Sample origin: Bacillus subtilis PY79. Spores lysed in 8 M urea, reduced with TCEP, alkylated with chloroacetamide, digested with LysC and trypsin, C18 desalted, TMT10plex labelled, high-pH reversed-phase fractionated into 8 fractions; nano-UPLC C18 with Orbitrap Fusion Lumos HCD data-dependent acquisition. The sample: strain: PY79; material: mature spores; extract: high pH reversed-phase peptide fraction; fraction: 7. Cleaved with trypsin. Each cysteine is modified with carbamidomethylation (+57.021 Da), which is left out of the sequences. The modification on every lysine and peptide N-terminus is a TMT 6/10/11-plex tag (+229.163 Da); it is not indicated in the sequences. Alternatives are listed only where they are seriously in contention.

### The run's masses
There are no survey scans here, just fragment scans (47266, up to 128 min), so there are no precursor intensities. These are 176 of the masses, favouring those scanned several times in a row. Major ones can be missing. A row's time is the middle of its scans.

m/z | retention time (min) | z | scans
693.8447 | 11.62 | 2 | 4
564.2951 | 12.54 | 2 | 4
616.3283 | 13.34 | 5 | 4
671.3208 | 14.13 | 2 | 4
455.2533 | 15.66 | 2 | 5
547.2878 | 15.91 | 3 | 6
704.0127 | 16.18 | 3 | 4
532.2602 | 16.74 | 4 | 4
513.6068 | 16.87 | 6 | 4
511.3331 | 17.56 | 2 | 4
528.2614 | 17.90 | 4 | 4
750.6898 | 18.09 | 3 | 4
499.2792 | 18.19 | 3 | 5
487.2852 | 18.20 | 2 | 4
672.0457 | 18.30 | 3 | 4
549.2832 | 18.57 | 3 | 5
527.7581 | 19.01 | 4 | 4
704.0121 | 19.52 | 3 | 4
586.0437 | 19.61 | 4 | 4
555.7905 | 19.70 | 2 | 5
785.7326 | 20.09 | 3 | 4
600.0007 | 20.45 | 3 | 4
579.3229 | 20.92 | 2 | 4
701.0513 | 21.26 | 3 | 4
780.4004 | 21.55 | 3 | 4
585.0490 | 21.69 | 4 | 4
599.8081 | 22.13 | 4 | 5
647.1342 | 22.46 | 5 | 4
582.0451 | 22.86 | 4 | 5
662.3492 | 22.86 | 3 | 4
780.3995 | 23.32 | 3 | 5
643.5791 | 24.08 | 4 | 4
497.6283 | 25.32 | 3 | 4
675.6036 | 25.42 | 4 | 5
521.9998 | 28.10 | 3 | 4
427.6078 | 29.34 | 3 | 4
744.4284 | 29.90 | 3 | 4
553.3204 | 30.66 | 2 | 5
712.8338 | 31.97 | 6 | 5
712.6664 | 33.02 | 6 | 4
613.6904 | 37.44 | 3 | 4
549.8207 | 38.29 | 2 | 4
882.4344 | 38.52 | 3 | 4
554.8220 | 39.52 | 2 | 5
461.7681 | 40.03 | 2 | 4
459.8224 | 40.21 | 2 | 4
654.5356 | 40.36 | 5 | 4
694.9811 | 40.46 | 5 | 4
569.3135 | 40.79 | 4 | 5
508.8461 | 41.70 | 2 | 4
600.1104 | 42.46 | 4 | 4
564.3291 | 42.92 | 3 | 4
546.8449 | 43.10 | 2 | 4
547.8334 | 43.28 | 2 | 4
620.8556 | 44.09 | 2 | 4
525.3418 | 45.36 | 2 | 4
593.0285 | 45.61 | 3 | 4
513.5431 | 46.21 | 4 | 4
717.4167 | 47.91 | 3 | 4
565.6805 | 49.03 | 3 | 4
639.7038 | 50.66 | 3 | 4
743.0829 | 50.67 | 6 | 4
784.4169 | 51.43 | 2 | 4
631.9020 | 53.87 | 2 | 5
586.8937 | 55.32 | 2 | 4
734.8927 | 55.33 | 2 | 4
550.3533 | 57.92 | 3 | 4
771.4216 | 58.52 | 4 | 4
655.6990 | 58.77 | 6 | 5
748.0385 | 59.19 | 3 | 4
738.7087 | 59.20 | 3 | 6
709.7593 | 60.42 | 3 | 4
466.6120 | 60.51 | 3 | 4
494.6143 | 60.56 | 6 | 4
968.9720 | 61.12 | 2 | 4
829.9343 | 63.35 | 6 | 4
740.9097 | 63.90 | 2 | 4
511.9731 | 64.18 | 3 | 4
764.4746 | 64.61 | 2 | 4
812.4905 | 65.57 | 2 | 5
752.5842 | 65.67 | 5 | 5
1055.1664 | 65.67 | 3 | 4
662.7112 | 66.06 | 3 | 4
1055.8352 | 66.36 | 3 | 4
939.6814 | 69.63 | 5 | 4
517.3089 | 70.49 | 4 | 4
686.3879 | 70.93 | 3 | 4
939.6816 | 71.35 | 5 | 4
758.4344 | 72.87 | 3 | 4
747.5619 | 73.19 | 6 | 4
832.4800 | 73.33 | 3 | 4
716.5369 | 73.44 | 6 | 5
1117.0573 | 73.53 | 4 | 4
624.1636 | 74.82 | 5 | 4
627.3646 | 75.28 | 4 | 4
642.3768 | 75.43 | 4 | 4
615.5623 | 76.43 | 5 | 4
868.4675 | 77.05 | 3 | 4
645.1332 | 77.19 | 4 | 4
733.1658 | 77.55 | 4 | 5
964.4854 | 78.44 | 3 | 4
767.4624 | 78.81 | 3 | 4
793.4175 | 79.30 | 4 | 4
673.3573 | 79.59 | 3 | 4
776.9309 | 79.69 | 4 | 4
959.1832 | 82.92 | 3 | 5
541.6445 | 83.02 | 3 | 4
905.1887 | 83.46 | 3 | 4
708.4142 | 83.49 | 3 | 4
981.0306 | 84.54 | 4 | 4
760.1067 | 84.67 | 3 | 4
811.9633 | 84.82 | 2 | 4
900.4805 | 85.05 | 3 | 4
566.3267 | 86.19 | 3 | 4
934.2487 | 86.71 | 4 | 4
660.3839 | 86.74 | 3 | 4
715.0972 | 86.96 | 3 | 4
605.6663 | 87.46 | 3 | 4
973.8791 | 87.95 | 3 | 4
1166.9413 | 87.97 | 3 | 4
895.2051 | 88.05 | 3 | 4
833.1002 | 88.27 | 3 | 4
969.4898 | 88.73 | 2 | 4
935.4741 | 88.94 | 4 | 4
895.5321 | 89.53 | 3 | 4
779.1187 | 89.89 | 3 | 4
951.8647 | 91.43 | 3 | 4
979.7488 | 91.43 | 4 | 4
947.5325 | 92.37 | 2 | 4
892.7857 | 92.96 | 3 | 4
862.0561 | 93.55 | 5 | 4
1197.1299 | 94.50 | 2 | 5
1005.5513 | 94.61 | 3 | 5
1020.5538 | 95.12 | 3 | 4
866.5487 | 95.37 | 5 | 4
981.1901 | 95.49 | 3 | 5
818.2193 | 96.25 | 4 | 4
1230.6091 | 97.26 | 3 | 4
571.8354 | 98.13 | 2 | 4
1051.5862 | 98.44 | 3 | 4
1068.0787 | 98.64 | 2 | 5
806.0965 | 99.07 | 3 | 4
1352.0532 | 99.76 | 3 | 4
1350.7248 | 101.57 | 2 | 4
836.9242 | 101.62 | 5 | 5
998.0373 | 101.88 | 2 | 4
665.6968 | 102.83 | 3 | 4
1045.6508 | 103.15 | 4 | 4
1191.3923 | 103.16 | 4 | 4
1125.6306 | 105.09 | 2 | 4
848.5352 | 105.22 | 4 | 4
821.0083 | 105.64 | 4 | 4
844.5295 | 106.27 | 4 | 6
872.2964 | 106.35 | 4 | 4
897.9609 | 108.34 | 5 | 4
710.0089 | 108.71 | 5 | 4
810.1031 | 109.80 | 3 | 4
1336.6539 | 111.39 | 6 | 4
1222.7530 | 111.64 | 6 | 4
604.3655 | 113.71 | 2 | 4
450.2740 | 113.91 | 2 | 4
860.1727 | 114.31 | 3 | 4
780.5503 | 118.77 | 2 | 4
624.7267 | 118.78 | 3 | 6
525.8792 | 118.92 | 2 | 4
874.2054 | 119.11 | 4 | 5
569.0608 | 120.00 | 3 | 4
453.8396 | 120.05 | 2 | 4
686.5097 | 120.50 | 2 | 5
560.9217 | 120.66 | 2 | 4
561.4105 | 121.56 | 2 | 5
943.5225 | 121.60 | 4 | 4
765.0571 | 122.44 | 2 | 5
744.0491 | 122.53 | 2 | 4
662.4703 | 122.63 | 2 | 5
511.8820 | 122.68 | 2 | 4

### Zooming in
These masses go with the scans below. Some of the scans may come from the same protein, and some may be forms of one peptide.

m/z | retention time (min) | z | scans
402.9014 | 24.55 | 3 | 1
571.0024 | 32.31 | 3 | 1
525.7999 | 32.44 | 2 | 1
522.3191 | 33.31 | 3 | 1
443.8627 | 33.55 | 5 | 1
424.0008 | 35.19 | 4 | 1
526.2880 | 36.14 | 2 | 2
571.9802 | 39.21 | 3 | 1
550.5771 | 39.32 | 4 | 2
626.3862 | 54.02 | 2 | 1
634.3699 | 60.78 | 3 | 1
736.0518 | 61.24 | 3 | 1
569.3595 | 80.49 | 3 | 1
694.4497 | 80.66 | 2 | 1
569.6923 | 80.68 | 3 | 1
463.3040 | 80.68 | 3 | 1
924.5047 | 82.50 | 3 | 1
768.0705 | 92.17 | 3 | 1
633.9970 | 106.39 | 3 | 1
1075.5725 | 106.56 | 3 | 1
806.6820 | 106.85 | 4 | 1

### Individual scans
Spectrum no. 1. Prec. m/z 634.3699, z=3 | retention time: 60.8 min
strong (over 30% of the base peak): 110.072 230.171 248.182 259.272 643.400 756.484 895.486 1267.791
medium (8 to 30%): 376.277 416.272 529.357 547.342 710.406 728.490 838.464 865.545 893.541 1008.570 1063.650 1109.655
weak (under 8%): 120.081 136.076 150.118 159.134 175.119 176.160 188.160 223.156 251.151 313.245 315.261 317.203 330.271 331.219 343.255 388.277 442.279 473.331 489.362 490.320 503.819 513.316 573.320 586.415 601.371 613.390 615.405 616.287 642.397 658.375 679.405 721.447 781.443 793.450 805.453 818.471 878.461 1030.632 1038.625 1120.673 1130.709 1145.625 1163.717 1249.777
Likeliest peptide: SVINIHIGGAYGNK
Confidence: very strong
Explained peaks: 376.277 y1, 490.320 y2, 547.342 y3, 710.406 y4, 781.443 y5, 838.464 y6, 895.486 y7, 1008.570 y8, 1145.625 y9, 573.320 y9++, 317.203 b1, 416.272 b2, 529.357 b3, 643.400 b4, 756.484 b5, 893.541 b6, 503.819 b7++, 1063.650 b8, 1120.673 b9, 878.461 y7-NH3, 388.277 a2, 615.405 a4, 728.490 a5, 865.545 a6, 223.156 int(IH-CO), 251.151 int(IH), 110.072 imm. H, 136.076 imm. Y, 230.171 tag ion

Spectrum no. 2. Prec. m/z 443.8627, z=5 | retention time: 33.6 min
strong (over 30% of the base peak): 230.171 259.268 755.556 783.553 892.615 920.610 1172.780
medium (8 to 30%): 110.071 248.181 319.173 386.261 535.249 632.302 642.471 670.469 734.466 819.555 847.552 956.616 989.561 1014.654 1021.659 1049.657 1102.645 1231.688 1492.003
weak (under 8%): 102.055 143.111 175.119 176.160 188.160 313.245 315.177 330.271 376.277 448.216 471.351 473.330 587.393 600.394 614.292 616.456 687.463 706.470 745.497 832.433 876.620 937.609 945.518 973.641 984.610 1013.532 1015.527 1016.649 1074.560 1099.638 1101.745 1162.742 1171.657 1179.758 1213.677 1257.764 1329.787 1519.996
Likeliest peptide: M[+15.9949]KLHELKPSEGSR
Confidence: very strong
Explained peaks: 175.119 y1, 319.173 y3, 448.216 y4, 535.249 y5, 632.302 y6, 989.561 y7, 1102.645 y8, 1231.688 y9, 734.466 b2, 847.552 b3, 984.610 b4, 614.292 y6-H2O, 1213.677 y9-H2O, 670.469 b2-CH4SO, 783.553 b3-CH4SO, 920.610 b4-CH4SO, 1049.657 b5-CH4SO, 1162.742 b6-CH4SO, 1519.996 b7-CH4SO, 706.470 a2, 819.555 a3, 956.616 a4, 600.394 int(ELK), 102.055 imm. E, 110.071 imm. H, 230.171 tag ion

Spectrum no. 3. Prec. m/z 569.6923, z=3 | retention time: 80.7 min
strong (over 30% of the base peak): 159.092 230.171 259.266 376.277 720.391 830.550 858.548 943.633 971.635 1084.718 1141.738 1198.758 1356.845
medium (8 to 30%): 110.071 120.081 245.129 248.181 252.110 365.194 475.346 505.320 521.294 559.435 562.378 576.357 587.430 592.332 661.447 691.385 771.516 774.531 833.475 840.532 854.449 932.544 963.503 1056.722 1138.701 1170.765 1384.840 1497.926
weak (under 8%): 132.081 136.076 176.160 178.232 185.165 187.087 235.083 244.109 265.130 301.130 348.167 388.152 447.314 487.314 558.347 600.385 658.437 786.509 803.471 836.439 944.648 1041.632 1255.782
Likeliest peptide: GAYAQLVLVSVK at M+1
Confidence: very strong
Explained peaks: 376.277 y1, 475.346 y2, 562.378 y3, 661.447 y4, 774.531 y5, 521.294 b3, 592.332 b4, 720.391 b5, 833.475 b6, 932.544 b7, 136.076 imm. Y, 230.171 tag ion

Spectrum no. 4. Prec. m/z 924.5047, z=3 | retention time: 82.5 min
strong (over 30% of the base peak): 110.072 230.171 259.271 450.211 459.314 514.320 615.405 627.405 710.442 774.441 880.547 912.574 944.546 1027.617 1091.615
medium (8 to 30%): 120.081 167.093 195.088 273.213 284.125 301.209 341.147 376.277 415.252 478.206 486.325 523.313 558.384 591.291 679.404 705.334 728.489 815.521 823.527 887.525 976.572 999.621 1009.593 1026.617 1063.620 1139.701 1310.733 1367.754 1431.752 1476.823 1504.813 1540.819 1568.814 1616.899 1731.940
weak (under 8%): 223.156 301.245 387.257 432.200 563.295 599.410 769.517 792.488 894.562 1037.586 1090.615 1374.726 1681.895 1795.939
Likeliest peptide: ANVLM[+15.9949]IGFPGEGHINPSIGVM[+15.9949]K
Confidence: very strong
Explained peaks: 376.277 y1, 523.313 y2, 679.404 y4, 792.488 y5, 976.572 y7, 1090.615 y8, 301.209 b1, 415.252 b2, 514.320 b3, 627.405 b4, 774.441 b5, 887.525 b6, 944.546 b7, 1091.615 b8, 1374.726 b11, 1431.752 b12, 1568.814 b13, 1681.895 b14, 1795.939 b15, 459.314 y2-CH4SO, 558.384 y3-CH4SO, 615.405 y4-CH4SO, 728.489 y5-CH4SO, 815.521 y6-CH4SO, 912.574 y7-CH4SO, 1026.617 y8-CH4SO, 1139.701 y9-CH4SO, 1616.899 y14-CH4SO, 710.442 b5-CH4SO, 823.527 b6-CH4SO, 880.547 b7-CH4SO, 1027.617 b8-CH4SO, 1310.733 b11-CH4SO, 1367.754 b12-CH4SO, 1504.813 b13-CH4SO, 1731.940 b15-CH4SO, 273.213 a1, 387.257 a2, 486.325 a3, 599.410 a4, 1063.620 a8, 1540.819 a13, 284.125 int(PGE), 341.147 int(PGEG), 478.206 int(PGEGH), 591.291 int(PGEGHI), 110.072 imm. H, 120.081 imm. F, 230.171 tag ion

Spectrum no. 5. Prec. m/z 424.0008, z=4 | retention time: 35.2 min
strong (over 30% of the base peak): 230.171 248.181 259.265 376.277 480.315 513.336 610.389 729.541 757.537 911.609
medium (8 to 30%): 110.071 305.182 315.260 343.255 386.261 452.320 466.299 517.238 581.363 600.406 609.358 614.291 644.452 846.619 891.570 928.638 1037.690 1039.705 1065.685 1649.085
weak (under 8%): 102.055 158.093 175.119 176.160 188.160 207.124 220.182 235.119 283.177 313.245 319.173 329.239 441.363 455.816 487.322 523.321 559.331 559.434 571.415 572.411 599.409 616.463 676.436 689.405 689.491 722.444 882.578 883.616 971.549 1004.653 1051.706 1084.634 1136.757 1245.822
Likeliest peptide: LHELKPS[-18.0106]EGSR
Confidence: moderate
Other candidates: LHELKPSE[-18.0106]GSR (very weak)
Too few site-determining ions to place the modification firmly.
Explained peaks (top candidate): 175.119 y1, 319.173 y3, 517.238 y5, 614.291 y6, 971.549 y7, 1084.634 y8, 343.255 b1, 480.315 b2, 609.358 b3, 305.182 b3++, 722.444 b4, 158.093 y1-NH3, 315.260 a1, 452.320 a2, 581.363 a3, 102.055 imm. E, 110.071 imm. H, 230.171 tag ion

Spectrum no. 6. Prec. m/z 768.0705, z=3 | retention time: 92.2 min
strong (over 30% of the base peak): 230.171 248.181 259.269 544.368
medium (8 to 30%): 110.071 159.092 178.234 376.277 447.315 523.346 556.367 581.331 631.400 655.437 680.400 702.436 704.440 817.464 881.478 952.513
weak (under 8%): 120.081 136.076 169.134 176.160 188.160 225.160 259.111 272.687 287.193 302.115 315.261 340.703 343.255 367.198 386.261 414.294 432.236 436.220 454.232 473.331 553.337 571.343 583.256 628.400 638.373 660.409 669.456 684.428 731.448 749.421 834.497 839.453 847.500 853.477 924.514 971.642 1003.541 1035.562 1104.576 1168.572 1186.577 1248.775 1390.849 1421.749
Likeliest peptide: FGFVSNAM[+15.9949]SLWDASPAK
Confidence: very strong
Explained peaks: 376.277 y1, 447.315 y2, 544.368 y3, 272.687 y3++, 631.400 y4, 702.436 y5, 817.464 y6, 1003.541 y7, 581.331 b3, 680.400 b4, 881.478 b6, 952.513 b7, 1186.577 b9, 684.428 y5-H2O, 749.421 b5-H2O, 1168.572 b9-H2O, 1421.749 b11-CH4SO, 553.337 a3, 853.477 a6, 924.514 a7, 120.081 imm. F, 159.092 imm. W, 230.171 tag ion

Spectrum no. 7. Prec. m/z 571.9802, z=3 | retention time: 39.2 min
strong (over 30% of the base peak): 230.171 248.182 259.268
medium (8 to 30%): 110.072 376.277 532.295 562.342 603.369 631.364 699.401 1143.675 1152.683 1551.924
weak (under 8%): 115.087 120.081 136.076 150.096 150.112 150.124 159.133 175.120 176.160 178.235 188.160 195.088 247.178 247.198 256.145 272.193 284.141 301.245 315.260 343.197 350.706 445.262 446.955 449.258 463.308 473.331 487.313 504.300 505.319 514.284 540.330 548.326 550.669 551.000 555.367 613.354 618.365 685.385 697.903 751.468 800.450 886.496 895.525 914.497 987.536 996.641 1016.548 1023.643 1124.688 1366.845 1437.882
Likeliest peptide: TGGSVPWTHGEK
Confidence: very strong
Explained peaks: 376.277 y1, 505.319 y2, 562.342 y3, 699.401 y4, 800.450 y5, 445.262 b3, 532.295 b4, 631.364 b5, 914.497 b7, 487.313 y2-H2O, 514.284 b4-H2O, 613.354 b5-H2O, 504.300 a4, 603.369 a5, 886.496 a7, 110.072 imm. H, 230.171 tag ion

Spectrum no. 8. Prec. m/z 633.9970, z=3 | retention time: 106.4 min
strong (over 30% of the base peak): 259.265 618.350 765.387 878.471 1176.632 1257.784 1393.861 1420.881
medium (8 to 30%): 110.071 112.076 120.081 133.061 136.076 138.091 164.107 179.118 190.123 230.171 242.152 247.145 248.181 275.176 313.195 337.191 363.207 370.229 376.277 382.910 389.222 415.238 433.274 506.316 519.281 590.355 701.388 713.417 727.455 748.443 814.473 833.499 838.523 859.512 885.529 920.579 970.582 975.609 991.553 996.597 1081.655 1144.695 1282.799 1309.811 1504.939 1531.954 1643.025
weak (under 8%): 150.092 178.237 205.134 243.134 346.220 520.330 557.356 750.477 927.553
Likeliest peptide: M[+15.9949]AAVM[+15.9949]ILQGYLDSLN
Confidence: very strong
Explained peaks: 133.061 y1, 519.281 b3, 618.350 b4, 765.387 b5, 878.471 b6, 991.553 b7, 1176.632 b9, 701.388 b5-CH4SO, 814.473 b6-CH4SO, 927.553 b7-CH4SO, 590.355 a4, 242.152 int(AAV), 136.076 imm. Y, 230.171 tag ion

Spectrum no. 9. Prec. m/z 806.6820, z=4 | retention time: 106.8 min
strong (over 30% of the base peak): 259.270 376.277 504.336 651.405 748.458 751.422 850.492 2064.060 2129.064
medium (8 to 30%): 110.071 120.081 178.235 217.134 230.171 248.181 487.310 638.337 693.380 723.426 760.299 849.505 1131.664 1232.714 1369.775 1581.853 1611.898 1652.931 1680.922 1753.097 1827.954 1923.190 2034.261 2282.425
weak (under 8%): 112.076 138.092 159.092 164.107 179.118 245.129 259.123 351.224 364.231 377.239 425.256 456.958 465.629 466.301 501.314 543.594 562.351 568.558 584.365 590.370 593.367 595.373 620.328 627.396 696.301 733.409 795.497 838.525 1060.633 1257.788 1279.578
Likeliest peptide: FSSSIVPLATHPDVM[+15.9949]WDFVTPFQK
Confidence: strong
Explained peaks: 376.277 y1, 504.336 y2, 651.405 y3, 748.458 y4, 849.505 y5, 425.256 y5++, 377.239 b1, 638.337 b4, 751.422 b5, 850.492 b6, 1060.633 b8, 1131.664 b9, 1232.714 b10, 1369.775 b11, 1581.853 b13, 1680.922 b14, 1827.954 b15, 2129.064 b17, 487.310 y2-NH3, 620.328 b4-H2O, 733.409 b5-H2O, 723.426 a5, 1652.931 a14, 217.134 int(PF-CO), 245.129 int(PF), 760.299 int(PDVM[+15.9949]WD), 110.071 imm. H, 120.081 imm. F, 159.092 imm. W, 230.171 tag ion

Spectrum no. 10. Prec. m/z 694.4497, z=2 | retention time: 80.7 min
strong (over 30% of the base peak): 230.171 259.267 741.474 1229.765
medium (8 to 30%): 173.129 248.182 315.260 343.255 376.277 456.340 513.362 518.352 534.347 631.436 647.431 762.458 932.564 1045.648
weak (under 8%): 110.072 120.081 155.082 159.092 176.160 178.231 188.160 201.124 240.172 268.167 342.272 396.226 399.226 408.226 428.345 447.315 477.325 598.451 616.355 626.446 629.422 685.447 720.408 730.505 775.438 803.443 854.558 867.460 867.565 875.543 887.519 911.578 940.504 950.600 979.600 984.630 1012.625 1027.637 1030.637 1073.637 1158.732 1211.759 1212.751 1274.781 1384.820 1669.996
Likeliest peptide: ILGLDLGTK
Confidence: very strong
Explained peaks: 376.277 y1, 477.325 y2, 534.347 y3, 647.431 y4, 762.458 y5, 875.543 y6, 932.564 y7, 1045.648 y8, 343.255 b1, 456.340 b2, 513.362 b3, 626.446 b4, 741.474 b5, 854.558 b6, 911.578 b7, 1012.625 b8, 629.422 y4-H2O, 1027.637 y8-H2O, 315.260 a1, 428.345 a2, 598.451 a4, 984.630 a8, 685.447 precursor-H2O++, 399.226 int(LGLD), 230.171 tag ion

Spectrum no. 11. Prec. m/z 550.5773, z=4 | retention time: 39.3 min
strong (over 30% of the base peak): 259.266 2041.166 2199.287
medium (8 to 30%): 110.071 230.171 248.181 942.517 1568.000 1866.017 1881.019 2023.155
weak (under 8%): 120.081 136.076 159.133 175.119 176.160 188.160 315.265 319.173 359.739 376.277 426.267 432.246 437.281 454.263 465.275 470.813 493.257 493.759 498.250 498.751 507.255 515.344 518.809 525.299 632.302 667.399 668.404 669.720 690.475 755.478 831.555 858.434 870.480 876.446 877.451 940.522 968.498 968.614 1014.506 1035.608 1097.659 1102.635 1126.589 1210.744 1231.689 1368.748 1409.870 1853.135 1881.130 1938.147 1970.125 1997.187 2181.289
Compared with scan 2, this peptide measures about 16.00 Da lighter. Recurring here: that scan's y1, y3, y6, y8 and y9. Shifted by that mass: scan 2's b3 to 831.555, b4 to 968.614.
Likeliest peptide: MKLHELKPSEGSR
Confidence: strong
Explained peaks: 175.119 y1, 319.173 y3, 632.302 y6, 1102.635 y8, 1231.689 y9, 1368.748 y10, 359.739 b2++, 831.555 b3, 968.614 b4, 1097.659 b5, 1210.744 b6, 1568.000 b7, 1881.130 b10, 1938.147 b11, 690.475 a2, 1853.135 a10, 2199.287 precursor, 110.071 imm. H, 230.171 tag ion

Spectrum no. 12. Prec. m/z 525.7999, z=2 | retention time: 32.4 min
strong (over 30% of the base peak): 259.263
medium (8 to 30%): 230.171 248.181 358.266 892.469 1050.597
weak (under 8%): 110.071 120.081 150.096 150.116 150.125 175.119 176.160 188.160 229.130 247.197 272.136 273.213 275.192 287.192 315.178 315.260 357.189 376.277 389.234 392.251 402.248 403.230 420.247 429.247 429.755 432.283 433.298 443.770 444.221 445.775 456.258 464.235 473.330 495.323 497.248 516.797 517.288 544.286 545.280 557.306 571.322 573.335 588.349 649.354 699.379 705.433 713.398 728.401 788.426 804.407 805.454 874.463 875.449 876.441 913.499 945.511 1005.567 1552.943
Likeliest peptide: GFTNINR
Confidence: strong
Explained peaks: 175.119 y1, 402.248 y3, 287.192 b1, 649.354 b4, 272.136 y2-NH3, 516.797 precursor-H2O++, 517.288 precursor-NH3++, 1050.597 precursor, 120.081 imm. F, 230.171 tag ion

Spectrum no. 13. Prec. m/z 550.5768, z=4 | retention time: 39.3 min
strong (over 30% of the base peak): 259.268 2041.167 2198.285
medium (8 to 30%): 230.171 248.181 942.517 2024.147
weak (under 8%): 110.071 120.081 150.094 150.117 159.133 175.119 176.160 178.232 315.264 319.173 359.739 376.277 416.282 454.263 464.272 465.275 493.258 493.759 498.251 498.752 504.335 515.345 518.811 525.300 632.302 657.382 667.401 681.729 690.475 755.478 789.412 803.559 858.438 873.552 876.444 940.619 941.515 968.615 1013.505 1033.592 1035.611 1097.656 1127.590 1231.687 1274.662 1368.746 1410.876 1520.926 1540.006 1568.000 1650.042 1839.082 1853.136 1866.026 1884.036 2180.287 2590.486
The same precursor as scan 11 and at about the same time. Shared peaks include that scan's b4, b5, b7, y1, y3, y6, y9 and y10.
Likeliest peptide: MKLHELKPSEGSR
Confidence: strong
Explained peaks: 175.119 y1, 319.173 y3, 632.302 y6, 1231.687 y9, 1368.746 y10, 1839.082 y12, 359.739 b2++, 416.282 b3++, 968.615 b4, 1097.656 b5, 1568.000 b7, 690.475 a2, 803.559 a3, 940.619 a4, 1540.006 a7, 110.071 imm. H, 230.171 tag ion

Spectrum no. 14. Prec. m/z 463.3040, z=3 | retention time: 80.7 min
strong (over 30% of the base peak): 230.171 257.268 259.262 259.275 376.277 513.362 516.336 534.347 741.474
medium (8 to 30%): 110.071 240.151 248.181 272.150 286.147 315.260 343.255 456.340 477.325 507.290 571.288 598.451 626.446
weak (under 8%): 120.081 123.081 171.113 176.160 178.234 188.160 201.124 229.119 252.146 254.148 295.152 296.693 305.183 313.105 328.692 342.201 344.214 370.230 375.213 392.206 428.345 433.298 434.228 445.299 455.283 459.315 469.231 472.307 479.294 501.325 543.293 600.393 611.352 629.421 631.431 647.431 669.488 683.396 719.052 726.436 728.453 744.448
The same neutral mass as scan 10, in a different charge state and at about the same time. Shared peaks include that scan's b2, b3, b4, b5, y1, y2, y3 and y4.
Likeliest peptide: ILGLDLGTK
Confidence: very strong
Explained peaks: 376.277 y1, 477.325 y2, 534.347 y3, 647.431 y4, 343.255 b1, 456.340 b2, 513.362 b3, 626.446 b4, 741.474 b5, 459.315 y2-H2O, 516.336 y3-H2O, 629.421 y4-H2O, 744.448 y5-H2O, 315.260 a1, 428.345 a2, 598.451 a4, 171.113 int(LG), 201.124 int(LD-CO), 229.119 int(LD), 342.201 int(LDL), 230.171 tag ion

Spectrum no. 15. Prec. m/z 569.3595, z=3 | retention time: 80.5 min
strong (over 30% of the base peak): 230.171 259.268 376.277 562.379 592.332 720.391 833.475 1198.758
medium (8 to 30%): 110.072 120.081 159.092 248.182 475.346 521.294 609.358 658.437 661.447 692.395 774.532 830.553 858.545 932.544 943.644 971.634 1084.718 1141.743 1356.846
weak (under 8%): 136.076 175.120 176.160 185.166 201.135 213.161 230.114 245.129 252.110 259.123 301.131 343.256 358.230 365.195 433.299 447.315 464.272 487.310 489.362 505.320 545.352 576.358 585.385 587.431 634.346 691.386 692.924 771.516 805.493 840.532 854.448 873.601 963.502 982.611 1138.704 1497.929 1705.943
Likeliest peptide: GAYAQLVLVSVK
Confidence: very strong
Explained peaks: 376.277 y1, 475.346 y2, 562.379 y3, 661.447 y4, 774.532 y5, 873.601 y6, 358.230 b2, 521.294 b3, 592.332 b4, 720.391 b5, 833.475 b6, 932.544 b7, 545.352 y3-NH3, 692.395 a5, 185.166 int(LV-CO), 213.161 int(LV), 136.076 imm. Y, 230.171 tag ion

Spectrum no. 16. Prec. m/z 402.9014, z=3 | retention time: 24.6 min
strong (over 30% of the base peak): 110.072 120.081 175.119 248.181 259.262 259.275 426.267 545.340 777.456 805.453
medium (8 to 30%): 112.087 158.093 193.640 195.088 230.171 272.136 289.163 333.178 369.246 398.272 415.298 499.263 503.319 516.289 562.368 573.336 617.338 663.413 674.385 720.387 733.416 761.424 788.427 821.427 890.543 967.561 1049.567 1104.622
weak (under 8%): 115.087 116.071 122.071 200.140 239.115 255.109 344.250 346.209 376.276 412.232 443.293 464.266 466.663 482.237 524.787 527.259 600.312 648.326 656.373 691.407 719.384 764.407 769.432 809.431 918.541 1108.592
Relative to scan 12, this peptide measures about 156.10 Da heavier. The peaks in common include scan 12's y1. Shifted by that mass: that scan's b1 to 443.293 (b2 here), b4 to 805.453 (b5 here).
Likeliest peptide: RGFTNINR
Confidence: very strong
Explained peaks: 175.119 y1, 289.163 y2, 516.289 y4, 617.338 y5, 764.407 y6, 821.427 y7, 193.640 b1++, 443.293 b2, 691.407 b4, 346.209 b4++, 805.453 b5, 918.541 b6, 158.093 y1-NH3, 272.136 y2-NH3, 499.263 y4-NH3, 600.312 y5-NH3, 426.267 b2-NH3, 573.336 b3-NH3, 674.385 b4-NH3, 788.427 b5-NH3, 415.298 a2, 562.368 a3, 663.413 a4, 777.456 a5, 890.543 a6, 112.087 imm. R-NH3, 120.081 imm. F, 230.171 tag ion

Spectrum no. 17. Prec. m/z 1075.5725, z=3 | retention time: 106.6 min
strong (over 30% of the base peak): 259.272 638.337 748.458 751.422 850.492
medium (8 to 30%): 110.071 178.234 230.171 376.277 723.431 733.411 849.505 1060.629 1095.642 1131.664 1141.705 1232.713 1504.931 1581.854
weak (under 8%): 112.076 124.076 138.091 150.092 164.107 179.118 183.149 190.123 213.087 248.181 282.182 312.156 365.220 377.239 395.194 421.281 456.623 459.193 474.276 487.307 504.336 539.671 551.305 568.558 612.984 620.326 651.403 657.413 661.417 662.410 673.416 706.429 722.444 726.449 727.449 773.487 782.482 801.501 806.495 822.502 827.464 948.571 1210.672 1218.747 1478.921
Likeliest peptide: FSSSIVPLATHPDVM[+15.9949]WDFVTPFQK at M+1
Confidence: strong
Other candidates: FSSSIVPLATHPDVMW[+15.9949]DFVTPFQK at M+1 (very weak)
Too few site-determining ions to place the modification firmly.
Explained peaks (top candidate): 376.277 y1, 504.336 y2, 651.403 y3, 748.458 y4, 849.505 y5, 948.571 y6, 1095.642 y7, 1210.672 y8, 377.239 b1, 551.305 b3, 638.337 b4, 751.422 b5, 850.492 b6, 1060.629 b8, 1131.664 b9, 1232.713 b10, 1581.854 b13, 487.307 y2-NH3, 620.326 b4-H2O, 733.411 b5-H2O, 723.431 a5, 213.087 int(PD), 282.182 int(PLA), 312.156 int(PDV), 459.193 int(PDVM[+15.9949]), 110.071 imm. H, 230.171 tag ion

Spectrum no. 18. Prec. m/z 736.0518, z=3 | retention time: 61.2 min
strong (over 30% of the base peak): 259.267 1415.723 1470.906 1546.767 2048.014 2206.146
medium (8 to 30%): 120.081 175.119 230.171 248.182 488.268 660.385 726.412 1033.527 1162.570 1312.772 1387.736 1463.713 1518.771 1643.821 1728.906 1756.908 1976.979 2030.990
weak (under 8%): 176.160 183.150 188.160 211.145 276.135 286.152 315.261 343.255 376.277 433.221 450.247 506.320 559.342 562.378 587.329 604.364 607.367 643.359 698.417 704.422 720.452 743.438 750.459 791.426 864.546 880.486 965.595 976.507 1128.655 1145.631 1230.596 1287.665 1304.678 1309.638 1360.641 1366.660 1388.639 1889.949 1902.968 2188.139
Likeliest peptide: SGGGVRPGFEGGQMPLFQR
Confidence: very strong
Explained peaks: 175.119 y1, 450.247 y3, 660.385 y5, 791.426 y6, 976.507 y8, 1033.527 y9, 1162.570 y10, 1309.638 y11, 1366.660 y12, 1463.713 y13, 1889.949 y18, 488.268 b4, 743.438 b6, 1287.665 b12, 1415.723 b13, 1546.767 b14, 1643.821 b15, 1756.908 b16, 286.152 y2-NH3, 433.221 y3-NH3, 643.359 y5-NH3, 726.412 b6-NH3, 880.486 b8-NH3, 1387.736 a13, 1518.771 a14, 1728.906 a16, 2206.146 precursor, 120.081 imm. F, 230.171 tag ion

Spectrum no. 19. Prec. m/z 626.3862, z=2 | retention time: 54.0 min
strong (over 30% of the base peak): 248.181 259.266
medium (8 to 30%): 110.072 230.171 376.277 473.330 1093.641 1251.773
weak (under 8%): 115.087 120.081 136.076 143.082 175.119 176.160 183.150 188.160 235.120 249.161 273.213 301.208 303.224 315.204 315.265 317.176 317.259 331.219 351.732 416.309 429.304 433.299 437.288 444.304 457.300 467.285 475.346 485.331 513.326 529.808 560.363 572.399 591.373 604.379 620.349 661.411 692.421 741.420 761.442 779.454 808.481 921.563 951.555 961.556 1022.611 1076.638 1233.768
Likeliest peptide: TLFTSPK
Confidence: very strong
Explained peaks: 376.277 y1, 473.330 y2, 560.363 y3, 661.411 y4, 808.481 y5, 921.563 y6, 331.219 b1, 444.304 b2, 591.373 b3, 692.421 b4, 779.454 b5, 761.442 b5-H2O, 303.224 a1, 416.309 a2, 1251.773 precursor, 120.081 imm. F, 230.171 tag ion

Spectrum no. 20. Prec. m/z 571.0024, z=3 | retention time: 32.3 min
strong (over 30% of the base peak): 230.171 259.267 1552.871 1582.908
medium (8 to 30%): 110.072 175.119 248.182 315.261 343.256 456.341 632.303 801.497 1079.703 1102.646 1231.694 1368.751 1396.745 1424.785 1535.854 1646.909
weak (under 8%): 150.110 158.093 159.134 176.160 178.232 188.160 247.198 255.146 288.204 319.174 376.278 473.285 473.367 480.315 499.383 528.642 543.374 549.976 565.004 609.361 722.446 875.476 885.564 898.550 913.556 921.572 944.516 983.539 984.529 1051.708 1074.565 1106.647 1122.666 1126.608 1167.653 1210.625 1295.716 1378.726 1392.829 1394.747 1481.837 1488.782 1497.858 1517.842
Relative to scan 13, the neutral mass is about 488.29 Da lighter. Recurring here: scan 13's y1, y3, y6, y9 and y10. Moved by the same mass: that scan's b4 to 480.315 (b2 here), b5 to 609.361 (b3 here), b7 to 1079.703 (b5 here).
Likeliest peptide: LHELKPSEGSR
Confidence: very strong
Explained peaks: 175.119 y1, 319.174 y3, 632.303 y6, 1102.646 y8, 1231.694 y9, 1368.751 y10, 343.256 b1, 480.315 b2, 609.361 b3, 722.446 b4, 1079.703 b5, 1392.829 b8, 158.093 y1-NH3, 315.261 a1, 1051.708 a5, 565.004 precursor-H2O+++, 110.072 imm. H, 230.171 tag ion

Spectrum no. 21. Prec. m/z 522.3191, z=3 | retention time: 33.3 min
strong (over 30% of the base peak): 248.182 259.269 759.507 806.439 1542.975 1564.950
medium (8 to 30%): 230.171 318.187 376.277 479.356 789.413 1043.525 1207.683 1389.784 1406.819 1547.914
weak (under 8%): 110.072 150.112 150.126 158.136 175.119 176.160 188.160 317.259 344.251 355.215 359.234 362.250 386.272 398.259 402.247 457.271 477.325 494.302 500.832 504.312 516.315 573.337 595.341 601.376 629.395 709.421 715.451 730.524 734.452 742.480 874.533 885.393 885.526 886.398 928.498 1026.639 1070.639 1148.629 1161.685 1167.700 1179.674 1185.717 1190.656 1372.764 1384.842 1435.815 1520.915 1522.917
Likeliest peptide: RGFTN[+0.9840]INRK
Confidence: strong
Explained peaks: 376.277 y1, 759.507 y4, 874.533 y5, 1179.674 y8, 386.272 b1, 806.439 b5, 595.341 b8++, 629.395 y3-NH3, 742.480 y4-NH3, 573.337 b3-NH3, 789.413 b5-NH3, 516.315 precursor-H2O+++, 230.171 tag ion

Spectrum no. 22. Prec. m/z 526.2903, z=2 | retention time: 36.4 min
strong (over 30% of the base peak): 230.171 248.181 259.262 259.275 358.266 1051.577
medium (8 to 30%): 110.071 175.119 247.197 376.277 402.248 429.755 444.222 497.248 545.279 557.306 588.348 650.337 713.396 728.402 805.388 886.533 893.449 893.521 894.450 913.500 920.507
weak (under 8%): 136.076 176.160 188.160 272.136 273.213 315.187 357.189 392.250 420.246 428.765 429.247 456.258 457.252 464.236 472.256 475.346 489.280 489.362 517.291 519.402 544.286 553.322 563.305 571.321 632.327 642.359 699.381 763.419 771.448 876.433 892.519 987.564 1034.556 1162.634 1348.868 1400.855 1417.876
Likeliest peptide: GFTN[+0.9840]INR
Confidence: very weak
Explained peaks: 175.119 y1, 402.248 y3, 650.337 b4, 763.419 b5, 272.136 y2-NH3, 632.327 b4-H2O, 517.291 precursor-H2O++, 1051.577 precursor, 230.171 tag ion

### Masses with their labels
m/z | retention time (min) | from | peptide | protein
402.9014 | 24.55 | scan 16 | RGFTNINR | rplO
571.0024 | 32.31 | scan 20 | LHELKPSEGSR | rplO
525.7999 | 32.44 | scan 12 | GFTNINR | rplO
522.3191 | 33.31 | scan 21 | RGFTN[+0.9840]INRK | rplO
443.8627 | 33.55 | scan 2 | M[+15.9949]KLHELKPSEGSR | rplO
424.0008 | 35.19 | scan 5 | LHELKPS[-18.0106]EGSR (site uncertain) | rplO
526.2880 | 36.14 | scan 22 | GFTN[+0.9840]INR (only a guess) | rplO, if the peptide is right
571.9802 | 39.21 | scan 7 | TGGSVPWTHGEK | yuxL
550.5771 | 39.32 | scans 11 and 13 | MKLHELKPSEGSR | rplO
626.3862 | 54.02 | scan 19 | TLFTSPK | uvsE
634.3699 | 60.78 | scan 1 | SVINIHIGGAYGNK | uvsE
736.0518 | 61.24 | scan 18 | SGGGVRPGFEGGQMPLFQR | rplO
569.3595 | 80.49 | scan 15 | GAYAQLVLVSVK | yuxL
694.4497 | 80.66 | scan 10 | ILGLDLGTK | yrrK
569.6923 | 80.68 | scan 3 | GAYAQLVLVSVK at M+1 | yuxL
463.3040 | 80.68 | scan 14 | ILGLDLGTK | yrrK
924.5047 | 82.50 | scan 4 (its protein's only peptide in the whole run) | ANVLM[+15.9949]IGFPGEGHINPSIGVM[+15.9949]K | yojK (rests on one peptide)
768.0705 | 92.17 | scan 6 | FGFVSNAM[+15.9949]SLWDASPAK | uvsE
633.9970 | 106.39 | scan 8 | M[+15.9949]AAVM[+15.9949]ILQGYLDSLN | yrrK
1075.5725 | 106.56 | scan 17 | FSSSIVPLATHPDVM[+15.9949]WDFVTPFQK at M+1 (site uncertain) | uvsE
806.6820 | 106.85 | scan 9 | FSSSIVPLATHPDVM[+15.9949]WDFVTPFQK | uvsE

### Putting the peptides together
- Scans 1, 6, 9, 17 and 19: 4 peptides of UV DNA damage endonuclease (uvsE, P45864). These scans cover residues 5-21, 68-91, 115-121 and 148-161 of its 320 residues.
- Scans 2, 5, 11, 12, 13, 16, 18, 20 and 21: 6 peptides of Large ribosomal subunit protein uL15 (rplO, P19946). These scans cover residues 1-13, 42-60 and 64-72 of its 146 residues. Scan 22 may belong here too.
- Scans 3, 7 and 15: 2 peptides of Uncharacterized peptidase YuxL (yuxL, P39839). These scans cover residues 53-64 and 166-177 of its 657 residues.
- Scans 8, 10 and 14: 2 peptides of Putative pre-16S rRNA nuclease (yrrK, O34634). These scans cover residues 3-11 and 124-138 of its 138 residues.